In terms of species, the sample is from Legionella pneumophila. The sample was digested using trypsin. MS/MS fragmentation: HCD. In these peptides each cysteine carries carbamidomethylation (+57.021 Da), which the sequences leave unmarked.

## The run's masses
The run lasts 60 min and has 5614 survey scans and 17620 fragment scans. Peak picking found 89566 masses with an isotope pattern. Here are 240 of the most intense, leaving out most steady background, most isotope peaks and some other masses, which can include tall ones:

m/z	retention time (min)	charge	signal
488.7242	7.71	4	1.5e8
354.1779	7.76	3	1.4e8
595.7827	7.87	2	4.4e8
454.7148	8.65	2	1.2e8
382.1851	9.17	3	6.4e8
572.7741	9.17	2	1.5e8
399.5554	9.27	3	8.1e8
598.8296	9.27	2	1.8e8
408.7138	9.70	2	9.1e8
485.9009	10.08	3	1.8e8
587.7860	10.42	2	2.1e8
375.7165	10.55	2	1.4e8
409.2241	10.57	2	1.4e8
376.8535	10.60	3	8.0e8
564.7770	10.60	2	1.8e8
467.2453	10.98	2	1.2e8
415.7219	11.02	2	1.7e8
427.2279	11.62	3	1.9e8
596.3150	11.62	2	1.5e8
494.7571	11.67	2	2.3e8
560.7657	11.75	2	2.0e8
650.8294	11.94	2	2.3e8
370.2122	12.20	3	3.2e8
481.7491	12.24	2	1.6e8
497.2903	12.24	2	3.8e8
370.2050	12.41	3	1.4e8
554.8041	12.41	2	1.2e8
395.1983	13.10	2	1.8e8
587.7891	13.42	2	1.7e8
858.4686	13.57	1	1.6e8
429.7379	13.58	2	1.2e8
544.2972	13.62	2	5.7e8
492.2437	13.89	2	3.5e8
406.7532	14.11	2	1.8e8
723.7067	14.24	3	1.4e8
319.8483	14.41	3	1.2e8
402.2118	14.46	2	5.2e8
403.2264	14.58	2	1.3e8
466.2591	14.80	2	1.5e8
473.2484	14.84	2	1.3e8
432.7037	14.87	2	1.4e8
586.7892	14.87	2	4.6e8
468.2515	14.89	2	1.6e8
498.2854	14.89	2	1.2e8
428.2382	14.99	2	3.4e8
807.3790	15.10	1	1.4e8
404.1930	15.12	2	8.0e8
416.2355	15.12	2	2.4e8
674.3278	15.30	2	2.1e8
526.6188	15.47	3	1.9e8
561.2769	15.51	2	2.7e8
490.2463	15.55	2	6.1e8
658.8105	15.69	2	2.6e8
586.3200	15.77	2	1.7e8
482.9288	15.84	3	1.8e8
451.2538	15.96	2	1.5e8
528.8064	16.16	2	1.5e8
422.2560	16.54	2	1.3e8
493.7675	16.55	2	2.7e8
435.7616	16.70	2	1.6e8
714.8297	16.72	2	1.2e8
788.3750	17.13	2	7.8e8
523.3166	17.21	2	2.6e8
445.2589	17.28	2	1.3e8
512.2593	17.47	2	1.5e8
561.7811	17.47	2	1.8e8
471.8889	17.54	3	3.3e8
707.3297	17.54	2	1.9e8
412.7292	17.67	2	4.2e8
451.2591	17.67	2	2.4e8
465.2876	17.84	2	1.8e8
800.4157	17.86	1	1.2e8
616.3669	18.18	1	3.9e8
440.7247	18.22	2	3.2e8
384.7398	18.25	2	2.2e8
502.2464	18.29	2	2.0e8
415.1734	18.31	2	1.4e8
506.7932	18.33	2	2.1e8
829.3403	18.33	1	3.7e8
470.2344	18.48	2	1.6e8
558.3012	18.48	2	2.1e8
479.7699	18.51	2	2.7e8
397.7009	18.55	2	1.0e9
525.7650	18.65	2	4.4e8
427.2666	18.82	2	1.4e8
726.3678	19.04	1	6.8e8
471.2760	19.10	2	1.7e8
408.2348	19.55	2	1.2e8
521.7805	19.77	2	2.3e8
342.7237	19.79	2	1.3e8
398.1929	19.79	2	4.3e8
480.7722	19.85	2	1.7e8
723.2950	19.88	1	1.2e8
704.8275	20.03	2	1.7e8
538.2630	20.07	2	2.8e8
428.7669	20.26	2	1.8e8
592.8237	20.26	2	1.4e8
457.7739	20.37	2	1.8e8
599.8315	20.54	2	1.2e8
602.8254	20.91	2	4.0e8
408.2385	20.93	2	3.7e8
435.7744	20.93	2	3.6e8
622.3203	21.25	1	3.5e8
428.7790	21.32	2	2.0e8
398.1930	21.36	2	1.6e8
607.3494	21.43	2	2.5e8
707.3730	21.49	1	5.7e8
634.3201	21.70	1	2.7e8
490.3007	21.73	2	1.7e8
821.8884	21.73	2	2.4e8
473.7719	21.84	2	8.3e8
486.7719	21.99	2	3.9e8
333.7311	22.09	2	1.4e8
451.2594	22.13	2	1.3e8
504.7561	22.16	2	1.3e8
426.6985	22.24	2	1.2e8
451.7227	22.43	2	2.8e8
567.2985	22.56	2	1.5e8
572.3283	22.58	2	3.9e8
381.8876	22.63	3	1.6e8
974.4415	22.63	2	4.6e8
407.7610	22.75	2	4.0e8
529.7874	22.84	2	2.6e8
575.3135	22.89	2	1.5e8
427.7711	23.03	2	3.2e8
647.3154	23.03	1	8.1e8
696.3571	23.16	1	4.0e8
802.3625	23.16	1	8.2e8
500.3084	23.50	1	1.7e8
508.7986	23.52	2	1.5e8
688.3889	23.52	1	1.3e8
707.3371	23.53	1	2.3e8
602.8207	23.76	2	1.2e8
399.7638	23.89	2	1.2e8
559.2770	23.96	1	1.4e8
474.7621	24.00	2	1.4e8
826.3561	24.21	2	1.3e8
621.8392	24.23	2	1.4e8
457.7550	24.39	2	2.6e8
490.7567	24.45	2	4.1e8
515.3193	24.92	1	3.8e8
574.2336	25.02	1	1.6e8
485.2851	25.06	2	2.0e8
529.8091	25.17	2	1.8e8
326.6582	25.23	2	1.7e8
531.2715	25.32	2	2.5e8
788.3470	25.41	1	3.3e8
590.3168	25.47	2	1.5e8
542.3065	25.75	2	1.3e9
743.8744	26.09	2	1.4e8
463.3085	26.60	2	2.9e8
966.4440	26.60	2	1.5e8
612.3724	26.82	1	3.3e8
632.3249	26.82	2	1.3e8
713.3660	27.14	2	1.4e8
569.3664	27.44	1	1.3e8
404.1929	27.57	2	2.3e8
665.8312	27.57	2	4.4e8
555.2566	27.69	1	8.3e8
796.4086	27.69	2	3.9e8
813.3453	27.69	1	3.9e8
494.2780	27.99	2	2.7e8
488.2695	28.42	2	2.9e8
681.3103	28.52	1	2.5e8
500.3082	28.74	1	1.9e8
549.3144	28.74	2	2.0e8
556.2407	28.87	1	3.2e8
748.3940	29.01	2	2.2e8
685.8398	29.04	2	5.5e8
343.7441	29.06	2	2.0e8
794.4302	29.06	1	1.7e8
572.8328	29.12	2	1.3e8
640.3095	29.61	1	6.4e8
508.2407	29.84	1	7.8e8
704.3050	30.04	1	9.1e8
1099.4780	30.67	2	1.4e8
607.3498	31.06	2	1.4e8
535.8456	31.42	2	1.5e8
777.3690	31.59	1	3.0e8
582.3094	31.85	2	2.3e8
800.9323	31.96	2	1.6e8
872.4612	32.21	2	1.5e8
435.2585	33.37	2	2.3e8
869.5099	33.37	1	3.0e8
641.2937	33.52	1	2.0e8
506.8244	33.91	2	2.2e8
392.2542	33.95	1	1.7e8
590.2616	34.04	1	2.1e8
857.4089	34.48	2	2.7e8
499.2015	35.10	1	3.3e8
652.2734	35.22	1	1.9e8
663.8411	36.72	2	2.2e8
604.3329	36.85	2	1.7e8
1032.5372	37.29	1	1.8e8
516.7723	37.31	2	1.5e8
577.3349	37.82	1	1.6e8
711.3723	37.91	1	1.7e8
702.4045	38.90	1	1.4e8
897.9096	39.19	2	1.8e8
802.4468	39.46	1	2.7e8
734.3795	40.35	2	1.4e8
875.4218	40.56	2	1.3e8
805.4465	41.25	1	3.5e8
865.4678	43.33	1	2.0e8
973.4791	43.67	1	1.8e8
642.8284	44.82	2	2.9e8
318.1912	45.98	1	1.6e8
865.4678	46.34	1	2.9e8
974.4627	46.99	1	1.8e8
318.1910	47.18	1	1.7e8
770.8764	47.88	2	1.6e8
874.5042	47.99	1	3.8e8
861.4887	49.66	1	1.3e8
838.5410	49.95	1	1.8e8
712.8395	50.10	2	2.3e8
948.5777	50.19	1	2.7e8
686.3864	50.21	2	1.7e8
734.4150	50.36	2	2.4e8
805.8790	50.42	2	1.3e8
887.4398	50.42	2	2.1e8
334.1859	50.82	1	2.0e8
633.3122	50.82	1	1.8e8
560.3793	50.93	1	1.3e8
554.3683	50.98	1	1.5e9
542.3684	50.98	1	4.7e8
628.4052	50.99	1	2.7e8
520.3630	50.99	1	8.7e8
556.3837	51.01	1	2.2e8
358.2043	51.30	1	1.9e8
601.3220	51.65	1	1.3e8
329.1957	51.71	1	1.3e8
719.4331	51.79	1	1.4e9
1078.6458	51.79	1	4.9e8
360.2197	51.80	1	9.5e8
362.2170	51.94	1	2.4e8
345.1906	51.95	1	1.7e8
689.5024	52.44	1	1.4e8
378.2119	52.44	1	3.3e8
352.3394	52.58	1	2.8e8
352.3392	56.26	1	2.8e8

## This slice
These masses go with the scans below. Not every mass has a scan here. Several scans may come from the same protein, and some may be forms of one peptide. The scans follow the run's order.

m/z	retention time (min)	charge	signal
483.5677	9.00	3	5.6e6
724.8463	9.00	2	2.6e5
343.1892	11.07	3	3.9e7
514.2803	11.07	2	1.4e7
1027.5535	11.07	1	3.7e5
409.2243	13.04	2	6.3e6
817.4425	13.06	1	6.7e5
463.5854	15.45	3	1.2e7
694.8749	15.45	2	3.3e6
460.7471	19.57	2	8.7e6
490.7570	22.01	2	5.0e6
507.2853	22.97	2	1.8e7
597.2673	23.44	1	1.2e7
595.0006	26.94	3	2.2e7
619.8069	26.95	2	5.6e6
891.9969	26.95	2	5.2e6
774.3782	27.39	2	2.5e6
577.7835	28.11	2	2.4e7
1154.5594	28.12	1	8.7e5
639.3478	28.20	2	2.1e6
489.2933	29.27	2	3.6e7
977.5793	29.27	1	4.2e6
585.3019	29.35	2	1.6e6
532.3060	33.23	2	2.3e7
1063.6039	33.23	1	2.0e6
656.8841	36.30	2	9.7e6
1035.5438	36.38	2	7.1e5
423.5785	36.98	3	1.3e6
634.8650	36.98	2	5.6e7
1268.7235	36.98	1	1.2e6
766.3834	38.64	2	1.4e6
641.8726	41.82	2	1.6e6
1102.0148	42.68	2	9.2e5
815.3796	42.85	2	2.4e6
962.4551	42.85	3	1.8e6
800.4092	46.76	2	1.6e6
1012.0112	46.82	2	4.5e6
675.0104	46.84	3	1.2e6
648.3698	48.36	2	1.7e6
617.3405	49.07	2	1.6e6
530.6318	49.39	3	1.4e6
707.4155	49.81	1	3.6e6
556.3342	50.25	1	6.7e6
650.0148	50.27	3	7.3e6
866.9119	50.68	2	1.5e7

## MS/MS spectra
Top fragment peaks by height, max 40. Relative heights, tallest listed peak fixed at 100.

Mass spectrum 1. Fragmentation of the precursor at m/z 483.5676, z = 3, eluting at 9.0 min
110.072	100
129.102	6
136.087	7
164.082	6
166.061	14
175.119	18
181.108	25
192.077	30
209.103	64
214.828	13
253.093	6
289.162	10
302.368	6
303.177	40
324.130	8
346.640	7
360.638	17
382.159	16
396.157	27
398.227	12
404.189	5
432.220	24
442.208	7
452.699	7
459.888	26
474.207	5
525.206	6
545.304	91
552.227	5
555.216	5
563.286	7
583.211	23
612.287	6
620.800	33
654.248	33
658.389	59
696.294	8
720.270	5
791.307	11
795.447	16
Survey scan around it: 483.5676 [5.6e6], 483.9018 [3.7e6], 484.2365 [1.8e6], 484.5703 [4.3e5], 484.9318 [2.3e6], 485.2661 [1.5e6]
Proposed peptides:
- AHDSNEHIIEQR (99%)
Identified fragments: y1 175.119, y2 303.177, y3 432.220, y4 545.304, y5 658.389, y6 795.447, y6(2+) 398.227, y9(2+) 563.286, y10(2+) 620.800, y11(3+) 459.888, b2 209.103, b3 324.130, b5 525.206, b6 654.248, b7 791.307, b7(2+) 396.157, b8(2+) 452.699, y10-NH3(2+) 612.287, a2 181.108, internal HD 253.093, Imm-H 110.072

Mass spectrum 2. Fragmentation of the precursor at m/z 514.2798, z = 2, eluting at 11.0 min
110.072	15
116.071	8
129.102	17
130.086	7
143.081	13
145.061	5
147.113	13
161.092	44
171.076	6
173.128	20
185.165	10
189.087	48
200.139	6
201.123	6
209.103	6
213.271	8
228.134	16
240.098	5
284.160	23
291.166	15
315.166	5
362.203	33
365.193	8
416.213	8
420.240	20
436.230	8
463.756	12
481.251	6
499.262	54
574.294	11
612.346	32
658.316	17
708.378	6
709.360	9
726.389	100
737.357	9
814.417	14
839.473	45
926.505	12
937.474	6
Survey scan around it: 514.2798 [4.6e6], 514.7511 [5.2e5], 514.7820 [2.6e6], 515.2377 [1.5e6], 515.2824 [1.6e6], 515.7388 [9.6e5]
Proposed peptides:
- TSINIHAGSK (99%)
Identified fragments: y1 147.113, y3 291.166, y4 362.203, y5 499.262, y6 612.346, y7 726.389, y8 839.473, y8(2+) 420.240, y9 926.505, y9(2+) 463.756, b2 189.087, b4 416.213, y1-H2O 129.102, y1-NH3 130.086, y5-H2O 481.251, y7-H2O 708.378, y7-NH3 709.360, b2-H2O 171.076, b3-H2O 284.160, a2 161.092, internal GS 145.061, internal SI-CO 173.128, internal IN-CO 200.139, internal SI 201.123, internal HA 209.103, internal IN 228.134, internal SIN 315.166, internal NIH 365.193, internal NIHA 436.230, Imm-H 110.072

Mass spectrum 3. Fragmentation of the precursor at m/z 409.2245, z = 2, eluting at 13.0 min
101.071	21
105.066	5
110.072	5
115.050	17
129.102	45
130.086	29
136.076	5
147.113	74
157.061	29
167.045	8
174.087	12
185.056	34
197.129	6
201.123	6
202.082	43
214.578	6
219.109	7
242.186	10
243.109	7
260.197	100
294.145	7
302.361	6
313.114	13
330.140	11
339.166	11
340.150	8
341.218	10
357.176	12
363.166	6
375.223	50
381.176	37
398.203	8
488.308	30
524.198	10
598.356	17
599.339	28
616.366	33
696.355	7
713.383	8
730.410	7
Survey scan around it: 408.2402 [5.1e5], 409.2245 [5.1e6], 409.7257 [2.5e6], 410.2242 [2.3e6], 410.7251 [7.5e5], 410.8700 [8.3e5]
Proposed peptides:
- SNQIDIK (99%)
Identified fragments: y1 147.113, y2 260.197, y3 375.223, y4 488.308, y5 616.366, y6 730.410, b2 202.082, b3 330.140, y1-H2O 129.102, y1-NH3 130.086, y2-H2O 242.186, y5-H2O 598.356, y5-NH3 599.339, y6-NH3 713.383, b2-NH3 185.056, b3-NH3 313.114, a2 174.087, internal NQ 243.109, internal QID 357.176, Imm-Q 101.071

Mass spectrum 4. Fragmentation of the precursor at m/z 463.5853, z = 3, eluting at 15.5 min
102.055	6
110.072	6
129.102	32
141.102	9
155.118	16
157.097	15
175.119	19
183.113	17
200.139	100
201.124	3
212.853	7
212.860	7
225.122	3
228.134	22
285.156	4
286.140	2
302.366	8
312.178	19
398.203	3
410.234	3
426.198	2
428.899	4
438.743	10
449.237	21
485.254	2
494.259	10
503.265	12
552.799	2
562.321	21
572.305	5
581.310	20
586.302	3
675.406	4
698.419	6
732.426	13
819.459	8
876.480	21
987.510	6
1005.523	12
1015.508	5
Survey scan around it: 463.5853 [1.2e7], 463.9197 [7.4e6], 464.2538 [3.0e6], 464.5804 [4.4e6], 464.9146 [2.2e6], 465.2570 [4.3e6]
Proposed peptides:
- NIGVEGSGIIHHR (85%)
- NIGVEGSGILHHR (10%)
Leucine and isoleucine cannot be told apart here.
Identified fragments for the leading candidate: y1 175.119, y2 312.178, y3 449.237, y3(2+) 225.122, y4 562.321, y5 675.406, y6 732.426, y7 819.459, y7(2+) 410.234, y8 876.480, y8(2+) 438.743, y9 1005.523, y9(2+) 503.265, y10(2+) 552.799, y11(2+) 581.310, b2 228.134, b3 285.156, y9-H2O 987.510, y9-H2O(2+) 494.259, y11-H2O(2+) 572.305, a2 200.139, internal GV-CO 129.102, internal GV 157.097, internal GVE 286.140, Imm-E 102.055, Imm-H 110.072

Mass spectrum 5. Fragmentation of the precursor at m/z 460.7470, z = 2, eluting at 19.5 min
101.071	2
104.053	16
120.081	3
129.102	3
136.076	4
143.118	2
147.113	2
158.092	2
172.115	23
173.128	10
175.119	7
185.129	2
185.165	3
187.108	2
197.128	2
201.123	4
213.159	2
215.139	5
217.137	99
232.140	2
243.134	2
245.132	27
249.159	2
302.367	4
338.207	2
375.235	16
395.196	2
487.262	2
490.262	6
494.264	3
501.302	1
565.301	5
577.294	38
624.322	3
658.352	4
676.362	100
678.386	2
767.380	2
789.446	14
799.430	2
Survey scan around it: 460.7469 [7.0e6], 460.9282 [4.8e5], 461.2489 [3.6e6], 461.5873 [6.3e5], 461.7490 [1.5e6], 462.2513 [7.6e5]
Proposed peptides:
- MIVSDSIR (99%)
Identified fragments: y1 175.119, y3 375.235, y4 490.262, y5 577.294, y6 676.362, y7 789.446, b2 245.132, y1-NH3 158.092, y6-H2O 658.352, a2 217.137, internal SI-CO 173.128, internal IV-CO 185.165, internal VS 187.108, internal SI 201.123, internal IV 213.159, Imm-M 104.053

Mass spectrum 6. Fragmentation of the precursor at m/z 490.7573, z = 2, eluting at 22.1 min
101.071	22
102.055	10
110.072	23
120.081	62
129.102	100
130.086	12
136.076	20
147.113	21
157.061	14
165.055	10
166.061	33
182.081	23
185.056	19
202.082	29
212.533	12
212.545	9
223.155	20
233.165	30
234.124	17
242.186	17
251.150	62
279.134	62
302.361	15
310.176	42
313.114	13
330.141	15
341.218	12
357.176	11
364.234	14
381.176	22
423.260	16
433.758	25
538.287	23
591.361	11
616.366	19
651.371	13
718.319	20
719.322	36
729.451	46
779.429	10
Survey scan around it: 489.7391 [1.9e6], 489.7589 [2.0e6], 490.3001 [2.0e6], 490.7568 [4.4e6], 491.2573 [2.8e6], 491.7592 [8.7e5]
Relative to scan 3, this peptide measures about 163.07 Da heavier. The peaks in common include scan 3's b2 and b3. Shifted by that mass: scan 3's y1 to 310.176 (y2 here), y2 to 423.260 (y3 here), y3 to 538.287 (y4 here), y4 to 651.371 (y5 here), y5 to 779.429 (y6 here).
Proposed peptides:
- SNQIDIKY (99%)
Identified fragments: y1 182.081, y2 310.176, y3 423.260, y4 538.287, y5 651.371, y6 779.429, b2 202.082, b3 330.141, b2-NH3 185.056, b3-NH3 313.114, internal QID 357.176, Imm-Q 101.071, Imm-Y 136.076

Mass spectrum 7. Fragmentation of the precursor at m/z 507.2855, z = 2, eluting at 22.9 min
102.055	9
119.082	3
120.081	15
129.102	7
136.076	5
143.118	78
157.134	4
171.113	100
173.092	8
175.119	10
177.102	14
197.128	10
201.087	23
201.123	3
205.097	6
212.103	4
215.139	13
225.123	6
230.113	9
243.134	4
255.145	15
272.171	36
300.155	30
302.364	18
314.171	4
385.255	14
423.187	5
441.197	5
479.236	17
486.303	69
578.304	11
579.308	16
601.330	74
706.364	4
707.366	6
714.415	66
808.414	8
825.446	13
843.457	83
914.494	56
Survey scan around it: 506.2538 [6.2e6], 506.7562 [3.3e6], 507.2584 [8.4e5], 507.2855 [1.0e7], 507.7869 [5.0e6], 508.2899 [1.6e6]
Proposed peptides:
- VAELDTLPR (99%)
Identified fragments: y1 175.119, y2 272.171, y3 385.255, y4 486.303, y5 601.330, y6 714.415, y7 843.457, y8 914.494, b2 171.113, b3 300.155, y2-NH3 255.145, y7-H2O 825.446, a2 143.118, internal AE-CO 173.092, internal TL-H2O 197.128, internal AE 201.087, internal TL 215.139, internal EL-H2O 225.123, internal EL 243.134, internal AEL 314.171, Imm-E 102.055

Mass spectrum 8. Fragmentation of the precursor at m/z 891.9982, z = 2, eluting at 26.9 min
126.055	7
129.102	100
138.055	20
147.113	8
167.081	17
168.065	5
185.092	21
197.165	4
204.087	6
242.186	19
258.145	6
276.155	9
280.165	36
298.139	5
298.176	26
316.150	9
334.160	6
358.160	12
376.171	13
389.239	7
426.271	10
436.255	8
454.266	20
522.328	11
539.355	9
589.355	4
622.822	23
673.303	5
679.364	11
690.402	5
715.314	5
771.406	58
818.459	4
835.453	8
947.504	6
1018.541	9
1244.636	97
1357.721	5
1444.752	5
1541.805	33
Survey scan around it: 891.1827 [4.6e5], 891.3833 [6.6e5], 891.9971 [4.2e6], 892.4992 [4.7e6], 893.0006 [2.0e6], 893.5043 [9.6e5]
Proposed peptides:
- KLPDSVELAIEAQLEK (90%)
Identified fragments: y1 147.113, y2 276.155, y3 389.239, y13 1444.752, y14 1541.805, y14(2+) 771.406, b2 242.186, b4 454.266, y1-H2O 129.102, y2-H2O 258.145, b4-H2O 436.255, a4 426.271, internal SVE-H2O 298.139, internal SVE 316.150

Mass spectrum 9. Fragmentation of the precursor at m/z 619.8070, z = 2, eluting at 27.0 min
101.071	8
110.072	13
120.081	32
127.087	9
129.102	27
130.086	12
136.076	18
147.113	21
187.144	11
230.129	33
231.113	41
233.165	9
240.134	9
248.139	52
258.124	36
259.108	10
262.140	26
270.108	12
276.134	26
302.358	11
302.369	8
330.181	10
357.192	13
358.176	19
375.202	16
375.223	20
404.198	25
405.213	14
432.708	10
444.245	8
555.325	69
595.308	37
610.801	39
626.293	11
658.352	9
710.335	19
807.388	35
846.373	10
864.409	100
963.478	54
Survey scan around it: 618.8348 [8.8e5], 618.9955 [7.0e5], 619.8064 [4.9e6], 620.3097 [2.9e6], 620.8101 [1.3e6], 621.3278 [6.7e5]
Proposed peptides:
- QFVGPDGYLDK (99%)
Identified fragments: y1 147.113, y2 262.140, y3 375.223, y5 595.308, y6 710.335, y7 807.388, y7(2+) 404.198, y8 864.409, y8(2+) 432.708, y9 963.478, b2 276.134, b3 375.202, y1-H2O 129.102, y1-NH3 130.086, b2-H2O 258.124, b2-NH3 259.108, b3-H2O 357.192, b3-NH3 358.176, b6-H2O 626.293, b8-H2O 846.373, a1 101.071, a2 248.139, precursor-H2O(2+) 610.801, internal GPD 270.108, Imm-F 120.081, Imm-Y 136.076

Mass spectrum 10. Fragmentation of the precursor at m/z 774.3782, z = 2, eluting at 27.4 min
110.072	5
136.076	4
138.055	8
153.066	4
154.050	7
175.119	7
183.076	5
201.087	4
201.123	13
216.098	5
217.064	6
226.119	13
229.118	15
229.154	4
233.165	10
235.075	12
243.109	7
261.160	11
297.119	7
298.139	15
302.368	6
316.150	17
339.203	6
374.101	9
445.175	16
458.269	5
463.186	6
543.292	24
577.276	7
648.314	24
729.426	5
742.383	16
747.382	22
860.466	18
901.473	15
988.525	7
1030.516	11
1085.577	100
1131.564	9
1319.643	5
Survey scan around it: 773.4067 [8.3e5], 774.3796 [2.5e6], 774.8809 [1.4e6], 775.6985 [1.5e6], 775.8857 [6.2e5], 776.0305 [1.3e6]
Proposed peptides:
- VESM[Oxidation]PQLVACIER (90%)
Identified fragments: y1 175.119, y4 577.276, y5 648.314, y6 747.382, y7 860.466, y8 988.525, y9 1085.577, y9(2+) 543.292, y11 1319.643, b2 229.118, b3 316.150, b4 463.186, b3-H2O 298.139, b4-H2O 445.175, a2 201.123, precursor-CH4SO(2+) 742.383, internal SM[Oxidation]-H2O 217.064, internal PQ 226.119, internal SM[Oxidation] 235.075, internal PQL 339.203

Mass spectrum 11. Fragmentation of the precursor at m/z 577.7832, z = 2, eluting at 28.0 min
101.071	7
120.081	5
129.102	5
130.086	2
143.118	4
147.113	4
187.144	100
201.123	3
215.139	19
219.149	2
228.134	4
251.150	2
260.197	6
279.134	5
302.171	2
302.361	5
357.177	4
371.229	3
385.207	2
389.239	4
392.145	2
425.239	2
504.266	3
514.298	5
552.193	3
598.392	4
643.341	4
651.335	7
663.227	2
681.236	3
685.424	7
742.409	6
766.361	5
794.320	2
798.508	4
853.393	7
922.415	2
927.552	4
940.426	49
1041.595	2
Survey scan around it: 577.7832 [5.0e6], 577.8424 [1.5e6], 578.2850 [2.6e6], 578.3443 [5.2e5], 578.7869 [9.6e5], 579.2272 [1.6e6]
Proposed peptides:
- TLSSDFDELK (99%)
Identified fragments: y1 147.113, y2 260.197, y3 389.239, y4 504.266, y5 651.335, y6 766.361, y7 853.393, y8 940.426, b2 215.139, b3 302.171, y1-H2O 129.102, y1-NH3 130.086, y3-H2O 371.229, y8-H2O 922.415, a2 187.144, internal LS 201.123, internal FDE 392.145, Imm-F 120.081

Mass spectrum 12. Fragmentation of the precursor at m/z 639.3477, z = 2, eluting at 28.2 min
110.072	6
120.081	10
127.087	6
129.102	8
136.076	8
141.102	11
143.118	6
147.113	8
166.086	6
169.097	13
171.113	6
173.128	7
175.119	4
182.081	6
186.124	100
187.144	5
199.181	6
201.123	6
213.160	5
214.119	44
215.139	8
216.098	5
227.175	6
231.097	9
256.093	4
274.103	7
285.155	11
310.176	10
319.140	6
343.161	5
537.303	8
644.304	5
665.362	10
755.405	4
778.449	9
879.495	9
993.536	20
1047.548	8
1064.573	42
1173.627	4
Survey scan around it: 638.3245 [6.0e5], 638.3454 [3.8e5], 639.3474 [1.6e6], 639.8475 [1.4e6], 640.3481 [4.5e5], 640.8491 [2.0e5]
Proposed peptides:
- NVANTLQNIYK (99%)
Identified fragments: y1 147.113, y2 310.176, y4 537.303, y5 665.362, y6 778.449, y7 879.495, y8 993.536, y9 1064.573, b2 214.119, b3 285.155, y1-H2O 129.102, y9-NH3 1047.548, a2 186.124, internal VA-CO 143.118, internal VA 171.113, internal TL-CO 187.144, internal TL 215.139, internal NT 216.098, Imm-Y 136.076

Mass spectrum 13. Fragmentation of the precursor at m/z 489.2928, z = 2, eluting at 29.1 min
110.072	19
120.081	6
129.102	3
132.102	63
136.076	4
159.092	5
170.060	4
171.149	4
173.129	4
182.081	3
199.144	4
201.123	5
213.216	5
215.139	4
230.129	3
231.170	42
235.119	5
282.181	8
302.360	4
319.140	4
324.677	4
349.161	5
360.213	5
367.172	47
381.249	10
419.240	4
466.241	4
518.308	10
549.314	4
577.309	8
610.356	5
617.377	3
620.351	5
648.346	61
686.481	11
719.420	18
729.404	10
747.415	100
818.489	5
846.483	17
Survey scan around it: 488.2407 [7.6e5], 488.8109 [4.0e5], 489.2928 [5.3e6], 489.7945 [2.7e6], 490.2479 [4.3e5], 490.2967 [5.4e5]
Proposed peptides:
- TQHPIAVVL (99%)
Identified fragments: y1 132.102, y2 231.170, b3 367.172, b5 577.309, b6 648.346, b6(2+) 324.677, b7 747.415, b8 846.483, b3-H2O 349.161, b7-H2O 729.404, a5 549.314, a6 620.351, a7 719.420, a8 818.489, internal VV-CO 171.149, internal VV 199.144, internal HP 235.119, internal PIA 282.181, internal PIAV 381.249, internal HPIA 419.240, Imm-H 110.072

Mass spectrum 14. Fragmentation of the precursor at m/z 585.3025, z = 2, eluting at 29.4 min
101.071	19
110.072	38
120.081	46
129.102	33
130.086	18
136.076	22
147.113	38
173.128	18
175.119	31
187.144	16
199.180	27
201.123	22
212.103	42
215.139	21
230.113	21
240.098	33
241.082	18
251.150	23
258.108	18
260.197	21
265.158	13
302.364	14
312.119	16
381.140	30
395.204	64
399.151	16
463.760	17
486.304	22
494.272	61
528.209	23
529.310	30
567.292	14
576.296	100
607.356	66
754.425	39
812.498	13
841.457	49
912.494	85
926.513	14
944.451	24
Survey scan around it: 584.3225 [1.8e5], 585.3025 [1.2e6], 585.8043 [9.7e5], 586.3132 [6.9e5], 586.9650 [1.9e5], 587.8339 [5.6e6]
Proposed peptides:
- QEASFLVGYR (99%)
Identified fragments: y1 175.119, y3 395.204, y4 494.272, y5 607.356, y6 754.425, y7 841.457, y8 912.494, b2 258.108, b2-H2O 240.098, b2-NH3 241.082, b3-NH3 312.119, b4-NH3 399.151, a1 101.071, a2 230.113, precursor-H2O(2+) 576.296, Imm-F 120.081, Imm-Y 136.076

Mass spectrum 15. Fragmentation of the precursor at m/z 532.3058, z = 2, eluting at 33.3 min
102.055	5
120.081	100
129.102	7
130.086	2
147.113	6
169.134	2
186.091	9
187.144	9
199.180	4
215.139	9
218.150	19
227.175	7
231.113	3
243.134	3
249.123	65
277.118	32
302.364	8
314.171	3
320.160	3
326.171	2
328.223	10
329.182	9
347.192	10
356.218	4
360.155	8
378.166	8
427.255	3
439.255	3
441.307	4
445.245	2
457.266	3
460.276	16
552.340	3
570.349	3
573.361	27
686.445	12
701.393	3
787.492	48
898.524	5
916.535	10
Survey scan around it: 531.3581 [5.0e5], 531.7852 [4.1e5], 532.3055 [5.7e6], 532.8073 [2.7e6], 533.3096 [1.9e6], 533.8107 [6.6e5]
Proposed peptides:
- FETILLEAK (99%)
Identified fragments: y1 147.113, y2 218.150, y3 347.192, y4 460.276, y5 573.361, y6 686.445, y7 787.492, y8 916.535, b2 277.118, b3 378.166, y1-H2O 129.102, y1-NH3 130.086, y3-H2O 329.182, y8-H2O 898.524, b3-H2O 360.155, a2 249.123, internal TI-CO 187.144, internal IL-CO 199.180, internal TI 215.139, internal IL 227.175, internal LE 243.134, internal LEA 314.171, internal TIL 328.223, internal LLE 356.218, internal LLEA 427.255, internal TILL 441.307, internal ETIL 457.266, Imm-E 102.055, Imm-F 120.081

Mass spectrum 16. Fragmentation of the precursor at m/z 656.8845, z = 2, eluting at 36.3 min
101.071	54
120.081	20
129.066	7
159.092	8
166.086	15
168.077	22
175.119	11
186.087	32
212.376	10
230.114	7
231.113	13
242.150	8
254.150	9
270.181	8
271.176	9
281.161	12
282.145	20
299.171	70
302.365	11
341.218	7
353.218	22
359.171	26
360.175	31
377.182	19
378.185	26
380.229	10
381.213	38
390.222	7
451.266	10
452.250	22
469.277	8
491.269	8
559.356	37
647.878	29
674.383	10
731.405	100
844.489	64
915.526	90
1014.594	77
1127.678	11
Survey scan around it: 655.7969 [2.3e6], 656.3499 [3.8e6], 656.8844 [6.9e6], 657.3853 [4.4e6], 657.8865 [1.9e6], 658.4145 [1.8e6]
Proposed peptides:
- QGIVAIGDSIIAR (99%)
Identified fragments: y1 175.119, y5 559.356, y6 674.383, y7 731.405, y8 844.489, y9 915.526, y10 1014.594, y11 1127.678, b2 186.087, b3 299.171, b5 469.277, b2-H2O 168.077, b3-H2O 281.161, b3-NH3 282.145, b4-H2O 380.229, b4-NH3 381.213, b5-H2O 451.266, b5-NH3 452.250, a1 101.071, a3 271.176, precursor-H2O(2+) 647.878, internal AIG 242.150, internal GIV 270.181, internal GIVA 341.218

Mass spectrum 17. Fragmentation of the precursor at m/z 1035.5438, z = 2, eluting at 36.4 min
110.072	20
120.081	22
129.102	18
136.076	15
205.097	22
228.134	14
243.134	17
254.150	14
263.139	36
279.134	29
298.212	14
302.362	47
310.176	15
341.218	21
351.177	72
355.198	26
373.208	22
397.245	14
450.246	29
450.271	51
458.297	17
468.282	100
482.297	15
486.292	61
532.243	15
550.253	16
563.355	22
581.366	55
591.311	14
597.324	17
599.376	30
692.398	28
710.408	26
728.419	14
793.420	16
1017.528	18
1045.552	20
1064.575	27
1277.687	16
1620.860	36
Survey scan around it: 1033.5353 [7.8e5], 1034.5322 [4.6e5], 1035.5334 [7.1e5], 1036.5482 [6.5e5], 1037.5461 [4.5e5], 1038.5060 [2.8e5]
Proposed peptides:
- VNHVTELNVANTLQNIYK (70%)
Identified fragments: y2 310.176, y9 1064.575, y11 1277.687, y14 1620.860, b3 351.177, b4 450.246, b7 793.420, y1-H2O 129.102, Imm-H 110.072, Imm-Y 136.076

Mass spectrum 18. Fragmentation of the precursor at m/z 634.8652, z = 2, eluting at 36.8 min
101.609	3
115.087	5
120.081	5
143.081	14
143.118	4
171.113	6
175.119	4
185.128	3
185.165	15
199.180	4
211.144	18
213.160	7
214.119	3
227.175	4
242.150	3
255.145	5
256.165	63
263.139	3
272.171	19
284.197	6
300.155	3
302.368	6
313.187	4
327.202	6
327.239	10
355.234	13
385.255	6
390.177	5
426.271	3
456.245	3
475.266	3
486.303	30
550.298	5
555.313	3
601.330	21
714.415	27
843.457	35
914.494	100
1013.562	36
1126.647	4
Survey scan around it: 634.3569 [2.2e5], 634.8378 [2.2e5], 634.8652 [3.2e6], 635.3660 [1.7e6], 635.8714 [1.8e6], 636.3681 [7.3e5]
Relative to scan 7, this peptide measures about 255.16 Da heavier. The peaks in common include that scan's y1, y2, y3, y4, y5, y6, y7 and y8. Moved by the same mass: that scan's b2 to 426.271 (b5 here), b3 to 555.313 (b6 here).
Proposed peptides:
- AALVAELDTLPR (99%)
Identified fragments: y1 175.119, y2 272.171, y3 385.255, y4 486.303, y5 601.330, y6 714.415, y7 843.457, y8 914.494, y9 1013.562, y10 1126.647, b2 143.081, b3 256.165, b4 355.234, b5 426.271, b6 555.313, y2-NH3 255.145, a2 115.087, a4 327.239, internal VA-CO 143.118, internal VA 171.113, internal AL 185.128, internal LV-CO 185.165, internal LP 211.144, internal LV 213.160, internal ALV 284.197, internal VAE 300.155

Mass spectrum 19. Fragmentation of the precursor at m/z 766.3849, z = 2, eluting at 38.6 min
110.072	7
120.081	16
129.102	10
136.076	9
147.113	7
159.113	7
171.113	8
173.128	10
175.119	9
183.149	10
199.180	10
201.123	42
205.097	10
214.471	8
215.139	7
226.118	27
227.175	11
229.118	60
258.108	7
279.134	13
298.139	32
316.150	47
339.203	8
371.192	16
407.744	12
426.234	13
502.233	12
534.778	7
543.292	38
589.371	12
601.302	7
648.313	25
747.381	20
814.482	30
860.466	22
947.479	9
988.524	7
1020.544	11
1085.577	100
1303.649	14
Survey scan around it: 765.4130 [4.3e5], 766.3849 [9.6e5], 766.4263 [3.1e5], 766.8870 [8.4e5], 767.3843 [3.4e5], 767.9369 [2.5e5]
Compared with scan 10, the neutral mass is about 15.99 Da lighter. Recurring here: that scan's b3, y1, y5, y6, y7, y8, y9 and y9(2+). Moved by the same mass: that scan's y11 to 1303.649.
Proposed peptides:
- VESMPQLVACIER (99%)
Identified fragments: y1 175.119, y5 648.313, y6 747.381, y7 860.466, y8 988.524, y9 1085.577, y9(2+) 543.292, y11 1303.649, b2 229.118, b3 316.150, y9-NH3(2+) 534.778, b3-H2O 298.139, a2 201.123, internal VA 171.113, internal PQ 226.118, internal PQL 339.203

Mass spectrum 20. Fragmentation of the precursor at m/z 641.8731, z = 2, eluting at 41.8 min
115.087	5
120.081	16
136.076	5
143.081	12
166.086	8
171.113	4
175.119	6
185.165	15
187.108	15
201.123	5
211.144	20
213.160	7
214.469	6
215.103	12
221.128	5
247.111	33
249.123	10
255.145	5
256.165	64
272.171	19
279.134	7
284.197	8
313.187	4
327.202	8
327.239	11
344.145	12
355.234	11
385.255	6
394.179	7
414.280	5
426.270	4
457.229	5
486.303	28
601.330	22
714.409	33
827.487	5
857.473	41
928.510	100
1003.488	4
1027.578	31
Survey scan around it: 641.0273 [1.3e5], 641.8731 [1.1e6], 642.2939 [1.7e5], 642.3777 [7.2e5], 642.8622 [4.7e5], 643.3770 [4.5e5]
Against scan 18, this peptide measures about 14.02 Da heavier. The peaks in common include scan 18's b4, b5, y1, y2, y3, y4, y5 and y6. Shifted by that mass: scan 18's y7 to 857.473, y8 to 928.510, y9 to 1027.578.
Proposed peptides:
- AALVAE[Methyl]LDTLPR (90%)
Identified fragments: y1 175.119, y2 272.171, y3 385.255, y4 486.303, y5 601.330, y6 714.409, y7 857.473, y8 928.510, y9 1027.578, b2 143.081, b3 256.165, b4 355.234, b5 426.270, y2-NH3 255.145, a2 115.087, a4 327.239, internal VA 171.113, internal LV-CO 185.165, internal AE[Methyl]-CO 187.108, internal LP 211.144, internal LV 213.160, internal AE[Methyl] 215.103, internal ALV 284.197

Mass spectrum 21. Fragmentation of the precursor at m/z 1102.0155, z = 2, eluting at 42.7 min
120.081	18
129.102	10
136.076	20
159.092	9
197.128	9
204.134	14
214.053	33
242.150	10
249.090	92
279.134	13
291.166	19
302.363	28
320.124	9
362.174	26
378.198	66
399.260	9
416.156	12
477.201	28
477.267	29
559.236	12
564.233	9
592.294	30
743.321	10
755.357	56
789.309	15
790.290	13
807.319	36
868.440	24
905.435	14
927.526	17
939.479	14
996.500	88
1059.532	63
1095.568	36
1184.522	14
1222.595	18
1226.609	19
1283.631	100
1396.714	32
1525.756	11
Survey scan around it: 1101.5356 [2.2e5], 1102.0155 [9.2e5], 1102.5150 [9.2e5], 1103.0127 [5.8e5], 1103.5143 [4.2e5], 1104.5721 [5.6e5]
Proposed peptides:
- TM[Oxidation]IDSNEIGMVGAIYDVSSGK (99%)
Identified fragments: y2 204.134, y3 291.166, y4 378.198, y5 477.267, y6 592.294, y7 755.357, y8 868.440, y9 939.479, y10 996.500, y11 1095.568, y12 1226.609, y13 1283.631, y14 1396.714, y15 1525.756, b2 249.090, b3 362.174, b4 477.201, b5 564.233, b7 807.319, y1-H2O 129.102, b7-CH4SO 743.321, b7-H2O 789.309, b7-NH3 790.290, internal GAI 242.150, Imm-Y 136.076

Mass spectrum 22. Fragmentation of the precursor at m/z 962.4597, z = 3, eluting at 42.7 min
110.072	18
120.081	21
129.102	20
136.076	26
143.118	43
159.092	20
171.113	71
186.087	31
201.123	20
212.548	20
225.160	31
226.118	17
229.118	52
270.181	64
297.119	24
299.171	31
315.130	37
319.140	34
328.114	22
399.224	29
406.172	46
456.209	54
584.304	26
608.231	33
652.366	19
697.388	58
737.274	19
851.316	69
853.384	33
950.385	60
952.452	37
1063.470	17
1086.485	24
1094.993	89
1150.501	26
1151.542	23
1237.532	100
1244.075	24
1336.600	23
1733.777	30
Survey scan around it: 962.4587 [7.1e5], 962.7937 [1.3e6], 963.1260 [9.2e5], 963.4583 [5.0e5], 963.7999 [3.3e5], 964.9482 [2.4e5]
Proposed peptides:
- GLVEGQLPDDKPNWVSSLVNESDSHY (99%)
Identified fragments: y2 319.140, y3 406.172, y5 608.231, y6 737.274, y7 851.316, y8 950.385, y9 1063.470, y10 1150.501, y11 1237.532, y12 1336.600, y15 1733.777, y19(2+) 1094.993, y20(2+) 1151.542, y22(2+) 1244.075, b2 171.113, b3 270.181, b4 399.224, b6 584.304, b7 697.388, y19-NH3(2+) 1086.485, a2 143.118, internal GQ 186.087, internal SL 201.123, internal VE 229.118, internal EGQ-H2O 297.119, internal GQL 299.171, internal EGQ 315.130, internal PDD 328.114, internal PDDK 456.209, Imm-H 110.072, Imm-Y 136.076, Imm-W 159.092

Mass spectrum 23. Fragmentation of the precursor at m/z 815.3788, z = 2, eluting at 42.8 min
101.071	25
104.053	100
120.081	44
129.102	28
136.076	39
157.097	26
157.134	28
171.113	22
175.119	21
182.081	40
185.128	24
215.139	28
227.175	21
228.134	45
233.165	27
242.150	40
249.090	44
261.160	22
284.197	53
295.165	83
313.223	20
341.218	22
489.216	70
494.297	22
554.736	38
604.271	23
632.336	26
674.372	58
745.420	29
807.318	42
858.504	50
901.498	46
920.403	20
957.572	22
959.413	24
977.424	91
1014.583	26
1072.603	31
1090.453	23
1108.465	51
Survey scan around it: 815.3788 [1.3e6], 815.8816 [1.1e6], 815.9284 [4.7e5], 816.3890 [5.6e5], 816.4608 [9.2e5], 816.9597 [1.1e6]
Compared with scan 21, this peptide measures about 573.27 Da lighter. The peaks in common include scan 21's b2 and b7. Moved by the same mass: scan 21's y7 to 182.081 (y1 here), y8 to 295.165 (y2 here).
Proposed peptides:
- TM[Oxidation]IDSNEIGMVGAIY (99%)
Identified fragments: y1 182.081, y2 295.165, b2 249.090, b7 807.318, b8 920.403, b9 977.424, b10 1108.465, b9-H2O 959.413, b10-H2O 1090.453, internal VGA 228.134, internal GAI 242.150, internal VGAI 341.218, Imm-M 104.053, Imm-Y 136.076

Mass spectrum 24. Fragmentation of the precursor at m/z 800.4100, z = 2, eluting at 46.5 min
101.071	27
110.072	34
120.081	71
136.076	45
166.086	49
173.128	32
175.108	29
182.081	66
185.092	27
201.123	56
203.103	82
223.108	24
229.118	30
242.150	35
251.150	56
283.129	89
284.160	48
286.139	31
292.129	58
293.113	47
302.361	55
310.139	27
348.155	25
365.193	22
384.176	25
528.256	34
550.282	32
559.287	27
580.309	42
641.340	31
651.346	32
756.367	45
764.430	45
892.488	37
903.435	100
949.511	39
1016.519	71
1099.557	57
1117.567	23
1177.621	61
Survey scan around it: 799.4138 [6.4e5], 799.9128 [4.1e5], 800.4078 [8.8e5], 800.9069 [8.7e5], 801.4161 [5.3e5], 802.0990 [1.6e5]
Proposed peptides:
- IHNYIDFITVTTY (99%)
Identified fragments: y1 182.081, y2 283.129, y3 384.176, b2 251.150, b3 365.193, b4 528.256, b5 641.340, b6 756.367, b7 903.435, b8 1016.519, b9 1117.567, b9(2+) 559.287, b9-H2O 1099.557, b9-H2O(2+) 550.282, internal TV-CO 173.128, internal TT-CO 175.108, internal TT-H2O 185.092, internal TV 201.123, internal TT 203.103, internal ID 229.118, Imm-H 110.072, Imm-F 120.081, Imm-Y 136.076

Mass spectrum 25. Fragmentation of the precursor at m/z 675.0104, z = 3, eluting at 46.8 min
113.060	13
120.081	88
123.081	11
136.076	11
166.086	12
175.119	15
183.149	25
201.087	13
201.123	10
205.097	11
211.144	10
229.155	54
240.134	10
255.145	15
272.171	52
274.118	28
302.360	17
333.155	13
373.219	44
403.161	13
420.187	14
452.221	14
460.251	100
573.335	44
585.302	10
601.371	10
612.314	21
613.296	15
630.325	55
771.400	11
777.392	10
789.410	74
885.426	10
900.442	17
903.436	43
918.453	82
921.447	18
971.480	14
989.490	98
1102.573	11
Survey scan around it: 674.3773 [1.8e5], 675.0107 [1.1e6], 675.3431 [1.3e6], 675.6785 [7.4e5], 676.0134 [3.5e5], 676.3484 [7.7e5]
Proposed peptides:
- QGFSPIFGSLAEDTISTPR (99%)
Identified fragments: y1 175.119, y2 272.171, y3 373.219, y4 460.251, y5 573.335, y7 789.410, y8 918.453, y9 989.490, y10 1102.573, b3 333.155, b4 420.187, b6 630.325, b7 777.392, b9 921.447, y2-NH3 255.145, y7-H2O 771.400, y8-H2O 900.442, y9-H2O 971.480, b4-NH3 403.161, b6-H2O 612.314, b6-NH3 613.296, b9-H2O 903.436, internal PI-CO 183.149, internal AE 201.087, internal SL 201.123, internal GF 205.097, internal PI 211.144, Imm-F 120.081

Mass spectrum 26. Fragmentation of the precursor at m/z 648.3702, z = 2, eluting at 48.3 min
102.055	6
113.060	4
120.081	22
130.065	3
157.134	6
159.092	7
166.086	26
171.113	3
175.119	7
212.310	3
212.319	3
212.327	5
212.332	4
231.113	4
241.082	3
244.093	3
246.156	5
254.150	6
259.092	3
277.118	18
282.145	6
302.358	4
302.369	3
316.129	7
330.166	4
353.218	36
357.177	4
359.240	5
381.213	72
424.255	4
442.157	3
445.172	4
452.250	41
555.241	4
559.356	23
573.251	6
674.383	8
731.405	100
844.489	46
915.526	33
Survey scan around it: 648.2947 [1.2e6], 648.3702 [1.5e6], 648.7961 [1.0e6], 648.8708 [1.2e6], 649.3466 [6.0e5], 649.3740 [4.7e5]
Relative to scan 16, the neutral mass is about 17.03 Da lighter. Shared peaks include that scan's y1, y5, y6, y7, y8 and y9. Shifted by that mass: scan 16's b3 to 282.145, b5 to 452.250.
Proposed peptides:
- [Gln->pyro-Glu]-QGIVAIGDSIIAR (99%)
Identified fragments: y1 175.119, y2 246.156, y3 359.240, y5 559.356, y6 674.383, y7 731.405, y8 844.489, y9 915.526, b3 282.145, b4 381.213, b5 452.250, a3 254.150, a4 353.218, a5 424.255, internal GI 171.113, internal AIGD 357.177

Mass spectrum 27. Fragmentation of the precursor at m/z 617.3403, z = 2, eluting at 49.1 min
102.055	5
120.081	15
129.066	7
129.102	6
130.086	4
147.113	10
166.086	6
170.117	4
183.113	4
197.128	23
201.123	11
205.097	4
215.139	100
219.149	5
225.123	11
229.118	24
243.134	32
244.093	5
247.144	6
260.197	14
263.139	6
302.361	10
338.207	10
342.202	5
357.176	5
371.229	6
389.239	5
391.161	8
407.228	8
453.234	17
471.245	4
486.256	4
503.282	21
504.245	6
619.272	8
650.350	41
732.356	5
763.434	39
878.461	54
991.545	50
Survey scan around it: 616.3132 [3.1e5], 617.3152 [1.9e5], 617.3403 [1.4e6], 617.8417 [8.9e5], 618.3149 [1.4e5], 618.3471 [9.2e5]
Proposed peptides:
- EILDLFNELK (99%)
Identified fragments: y1 147.113, y2 260.197, y3 389.239, y4 503.282, y5 650.350, y6 763.434, y7 878.461, y8 991.545, b2 243.134, b4 471.245, y1-H2O 129.102, y1-NH3 130.086, y3-H2O 371.229, y4-NH3 486.256, b2-H2O 225.123, b3-H2O 338.207, b4-H2O 453.234, a1 102.055, a2 215.139, internal LD-CO 201.123, internal LD 229.118, internal NE 244.093, internal ILD 342.202, internal NEL 357.176, internal FNE 391.161, internal LFNE 504.245, Imm-F 120.081

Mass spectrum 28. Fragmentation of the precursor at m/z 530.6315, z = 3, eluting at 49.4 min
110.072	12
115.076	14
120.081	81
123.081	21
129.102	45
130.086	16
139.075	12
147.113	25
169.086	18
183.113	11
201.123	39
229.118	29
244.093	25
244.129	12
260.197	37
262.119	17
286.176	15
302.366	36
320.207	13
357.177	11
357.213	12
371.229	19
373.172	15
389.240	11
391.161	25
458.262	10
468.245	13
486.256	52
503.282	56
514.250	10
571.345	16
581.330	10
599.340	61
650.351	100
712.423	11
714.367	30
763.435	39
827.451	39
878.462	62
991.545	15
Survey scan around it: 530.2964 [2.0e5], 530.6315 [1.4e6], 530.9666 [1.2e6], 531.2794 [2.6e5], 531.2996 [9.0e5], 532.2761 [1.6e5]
Against scan 27, the neutral mass is about 356.21 Da heavier. Shared peaks include scan 27's y1, y2, y3, y4, y5, y6, y7 and y8. Shifted by that mass: that scan's b2 to 599.340 (b5 here), b4 to 827.451 (b7 here).
Proposed peptides:
- IDKEILDLFNELK (99%)
Identified fragments: y1 147.113, y2 260.197, y3 389.240, y4 503.282, y5 650.351, y6 763.435, y7 878.462, y8 991.545, b2 229.118, b3 357.213, b4 486.256, b5 599.340, b6 712.423, b7 827.451, y1-H2O 129.102, y1-NH3 130.086, y3-H2O 371.229, b4-H2O 468.245, b5-H2O 581.330, a2 201.123, a4 458.262, a5 571.345, internal NE 244.093, internal DK 244.129, internal FN 262.119, internal NEL 357.177, internal DKE 373.172, internal FNE 391.161, Imm-F 120.081

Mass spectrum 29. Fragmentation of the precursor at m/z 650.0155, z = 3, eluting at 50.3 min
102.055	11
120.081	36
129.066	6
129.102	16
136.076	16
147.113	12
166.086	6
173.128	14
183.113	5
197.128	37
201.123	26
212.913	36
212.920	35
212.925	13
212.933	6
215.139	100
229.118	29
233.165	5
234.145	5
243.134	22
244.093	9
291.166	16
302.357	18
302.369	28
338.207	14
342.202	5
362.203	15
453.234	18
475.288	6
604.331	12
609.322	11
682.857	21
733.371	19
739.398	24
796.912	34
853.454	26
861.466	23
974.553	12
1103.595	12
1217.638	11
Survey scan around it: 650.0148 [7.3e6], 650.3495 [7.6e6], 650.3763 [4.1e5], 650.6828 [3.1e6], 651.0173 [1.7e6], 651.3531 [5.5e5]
Relative to scan 27, this peptide measures about 714.36 Da heavier. The peaks in common include that scan's b2 and y1. Shifted by that mass: scan 27's y2 to 974.553 (y9 here), y3 to 1103.595 (y10 here), y4 to 1217.638 (y11 here).
Proposed peptides:
- EILDLFNELKEELAGSK (99%)
Identified fragments: y1 147.113, y2 234.145, y3 291.166, y4 362.203, y5 475.288, y6 604.331, y7 733.371, y8 861.466, y9 974.553, y10 1103.595, y11 1217.638, y11(2+) 609.322, y12(2+) 682.857, y13(2+) 739.398, y14(2+) 796.912, y15(2+) 853.454, b2 243.134, y1-H2O 129.102, b3-H2O 338.207, b4-H2O 453.234, a1 102.055, a2 215.139, internal AG 129.066, internal LD-CO 201.123, internal LD 229.118, internal NE 244.093, internal ILD 342.202, Imm-F 120.081

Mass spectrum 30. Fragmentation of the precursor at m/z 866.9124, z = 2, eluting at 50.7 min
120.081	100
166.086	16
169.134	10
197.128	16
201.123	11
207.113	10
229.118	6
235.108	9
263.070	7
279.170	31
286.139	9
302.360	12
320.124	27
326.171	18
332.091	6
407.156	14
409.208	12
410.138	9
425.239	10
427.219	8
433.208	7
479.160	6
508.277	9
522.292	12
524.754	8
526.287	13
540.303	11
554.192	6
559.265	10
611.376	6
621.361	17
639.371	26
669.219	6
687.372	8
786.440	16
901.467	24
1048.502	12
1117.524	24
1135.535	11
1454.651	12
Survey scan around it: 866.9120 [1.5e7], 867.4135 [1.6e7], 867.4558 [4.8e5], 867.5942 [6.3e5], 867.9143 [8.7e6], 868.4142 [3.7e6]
Proposed peptides:
- VPVETIFDM[Oxidation]SFGDLF (98%)
Identified fragments: y1 166.086, y2 279.170, b2 197.128, b4 425.239, b5 526.287, b6 639.371, b7 786.440, b8 901.467, b9 1048.502, b10 1135.535, b13 1454.651, y4-H2O 433.208, b5-H2O 508.277, b6-H2O 621.361, b10-H2O 1117.524, a2 169.134, a6 611.376, internal VE-CO 201.123, internal SF-CO 207.113, internal VE 229.118, internal SF 235.108, internal DM[Oxidation] 263.070, internal GDL 286.139, internal FGD 320.124, internal PVE 326.171, internal SFGD 407.156, internal FDM[Oxidation] 410.138, internal PVET 427.219, internal PVETI 540.303, internal PVETIF 687.372, Imm-F 120.081

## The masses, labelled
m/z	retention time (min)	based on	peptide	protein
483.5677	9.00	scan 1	AHDSNEHIIEQR	DUF1574 domain-containing protein (A0A2S6F1M0)
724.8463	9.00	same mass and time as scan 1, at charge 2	AHDSNEHIIEQR	DUF1574 domain-containing protein (A0A2S6F1M0)
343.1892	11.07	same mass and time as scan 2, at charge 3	TSINIHAGSK	Sulfate transporter (A0A378K3R2)
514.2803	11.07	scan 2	TSINIHAGSK	Sulfate transporter (A0A378K3R2)
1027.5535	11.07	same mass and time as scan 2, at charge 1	TSINIHAGSK	Sulfate transporter (A0A378K3R2)
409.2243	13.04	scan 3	SNQIDIK	Sulfate transporter (A0A378K3R2)
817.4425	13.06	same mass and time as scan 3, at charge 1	SNQIDIK	Sulfate transporter (A0A378K3R2)
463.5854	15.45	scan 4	NIGVEGSGIIHHR	DUF1574 domain-containing protein (A0A2S6F1M0)
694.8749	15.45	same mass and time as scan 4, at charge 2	NIGVEGSGIIHHR	DUF1574 domain-containing protein (A0A2S6F1M0)
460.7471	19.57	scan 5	MIVSDSIR	DUF1574 domain-containing protein (A0A2S6F1M0)
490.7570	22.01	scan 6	SNQIDIKY	Sulfate transporter (A0A378K3R2)
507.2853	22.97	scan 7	VAELDTLPR	Sulfate transporter (A0A378K3R2)
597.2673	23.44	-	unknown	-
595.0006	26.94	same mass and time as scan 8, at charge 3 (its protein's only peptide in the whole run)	KLPDSVELAIEAQLEK	glmM (rests on one peptide)
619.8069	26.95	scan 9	QFVGPDGYLDK	DUF1574 domain-containing protein (A0A2S6F1M0)
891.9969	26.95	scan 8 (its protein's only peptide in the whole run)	KLPDSVELAIEAQLEK	glmM (rests on one peptide)
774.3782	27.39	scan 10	VESM[Oxidation]PQLVACIER	DUF1499 domain-containing protein (A0A378K227)
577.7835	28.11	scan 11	TLSSDFDELK	Sulfate transporter (A0A378K3R2)
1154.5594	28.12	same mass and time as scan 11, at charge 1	TLSSDFDELK	Sulfate transporter (A0A378K3R2)
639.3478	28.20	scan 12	NVANTLQNIYK	Sulfate transporter (A0A378K3R2)
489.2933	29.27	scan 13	TQHPIAVVL	Sulfate transporter (A0A378K3R2)
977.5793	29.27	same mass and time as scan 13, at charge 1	TQHPIAVVL	Sulfate transporter (A0A378K3R2)
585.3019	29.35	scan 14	QEASFLVGYR	DUF1499 domain-containing protein (A0A378K227)
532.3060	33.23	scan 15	FETILLEAK	Sulfate transporter (A0A378K3R2)
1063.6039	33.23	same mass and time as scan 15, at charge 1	FETILLEAK	Sulfate transporter (A0A378K3R2)
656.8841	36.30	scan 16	QGIVAIGDSIIAR	DUF1574 domain-containing protein (A0A2S6F1M0)
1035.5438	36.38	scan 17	VNHVTELNVANTLQNIYK (uncertain)	Sulfate transporter (A0A378K3R2), if the peptide is right
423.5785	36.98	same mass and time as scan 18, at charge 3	AALVAELDTLPR	Sulfate transporter (A0A378K3R2)
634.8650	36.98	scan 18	AALVAELDTLPR	Sulfate transporter (A0A378K3R2)
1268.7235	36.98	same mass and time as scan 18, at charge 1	AALVAELDTLPR	Sulfate transporter (A0A378K3R2)
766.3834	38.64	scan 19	VESMPQLVACIER	DUF1499 domain-containing protein (A0A378K227)
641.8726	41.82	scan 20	AALVAE[Methyl]LDTLPR	Sulfate transporter (A0A378K3R2)
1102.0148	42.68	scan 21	TM[Oxidation]IDSNEIGMVGAIYDVSSGK	Sulfate transporter (A0A378K3R2)
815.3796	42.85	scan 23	TM[Oxidation]IDSNEIGMVGAIY	Sulfate transporter (A0A378K3R2)
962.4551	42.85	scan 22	GLVEGQLPDDKPNWVSSLVNESDSHY	DUF1499 domain-containing protein (A0A378K227)
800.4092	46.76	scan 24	IHNYIDFITVTTY	Sulfate transporter (A0A378K3R2)
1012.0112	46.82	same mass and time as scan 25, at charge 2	QGFSPIFGSLAEDTISTPR	DUF1574 domain-containing protein (A0A2S6F1M0)
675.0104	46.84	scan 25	QGFSPIFGSLAEDTISTPR	DUF1574 domain-containing protein (A0A2S6F1M0)
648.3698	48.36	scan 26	[Gln->pyro-Glu]-QGIVAIGDSIIAR	DUF1574 domain-containing protein (A0A2S6F1M0)
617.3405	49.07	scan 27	EILDLFNELK	Sulfate transporter (A0A378K3R2)
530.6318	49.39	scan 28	IDKEILDLFNELK	Sulfate transporter (A0A378K3R2)
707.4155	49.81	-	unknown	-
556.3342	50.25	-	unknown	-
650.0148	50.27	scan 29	EILDLFNELKEELAGSK	Sulfate transporter (A0A378K3R2)
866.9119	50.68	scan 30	VPVETIFDM[Oxidation]SFGDLF	Sulfate transporter (A0A378K3R2)

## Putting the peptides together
- Scans 1, 4, 5, 9, 16, 25 and 26: 6 peptides of DUF1574 domain-containing protein (C3928_04640, A0A2S6F1M0). These scans cover residues 57-77, 100-112, 143-154, 228-246 and 364-374 of its 388 residues.
- Scans 2, 3, 6, 7, 11, 12, 13, 15, 18, 20, 21, 23, 24, 27, 28, 29 and 30: 16 peptides of Sulfate transporter (cynT_1, A0A378K3R2). These scans cover residues 149-158, 332-341, 466-477, 491-510, 525-537, 568-575, 579-587, 594-608, 696-706, 713-733 and 758-766 of its 768 residues. Scan 17 may belong here too.
- Scans 10, 14, 19 and 22: 3 peptides of DUF1499 domain-containing protein (NCTC12000_00733, A0A378K227). These scans cover residues 32-57, 63-75 and 85-94 of its 139 residues.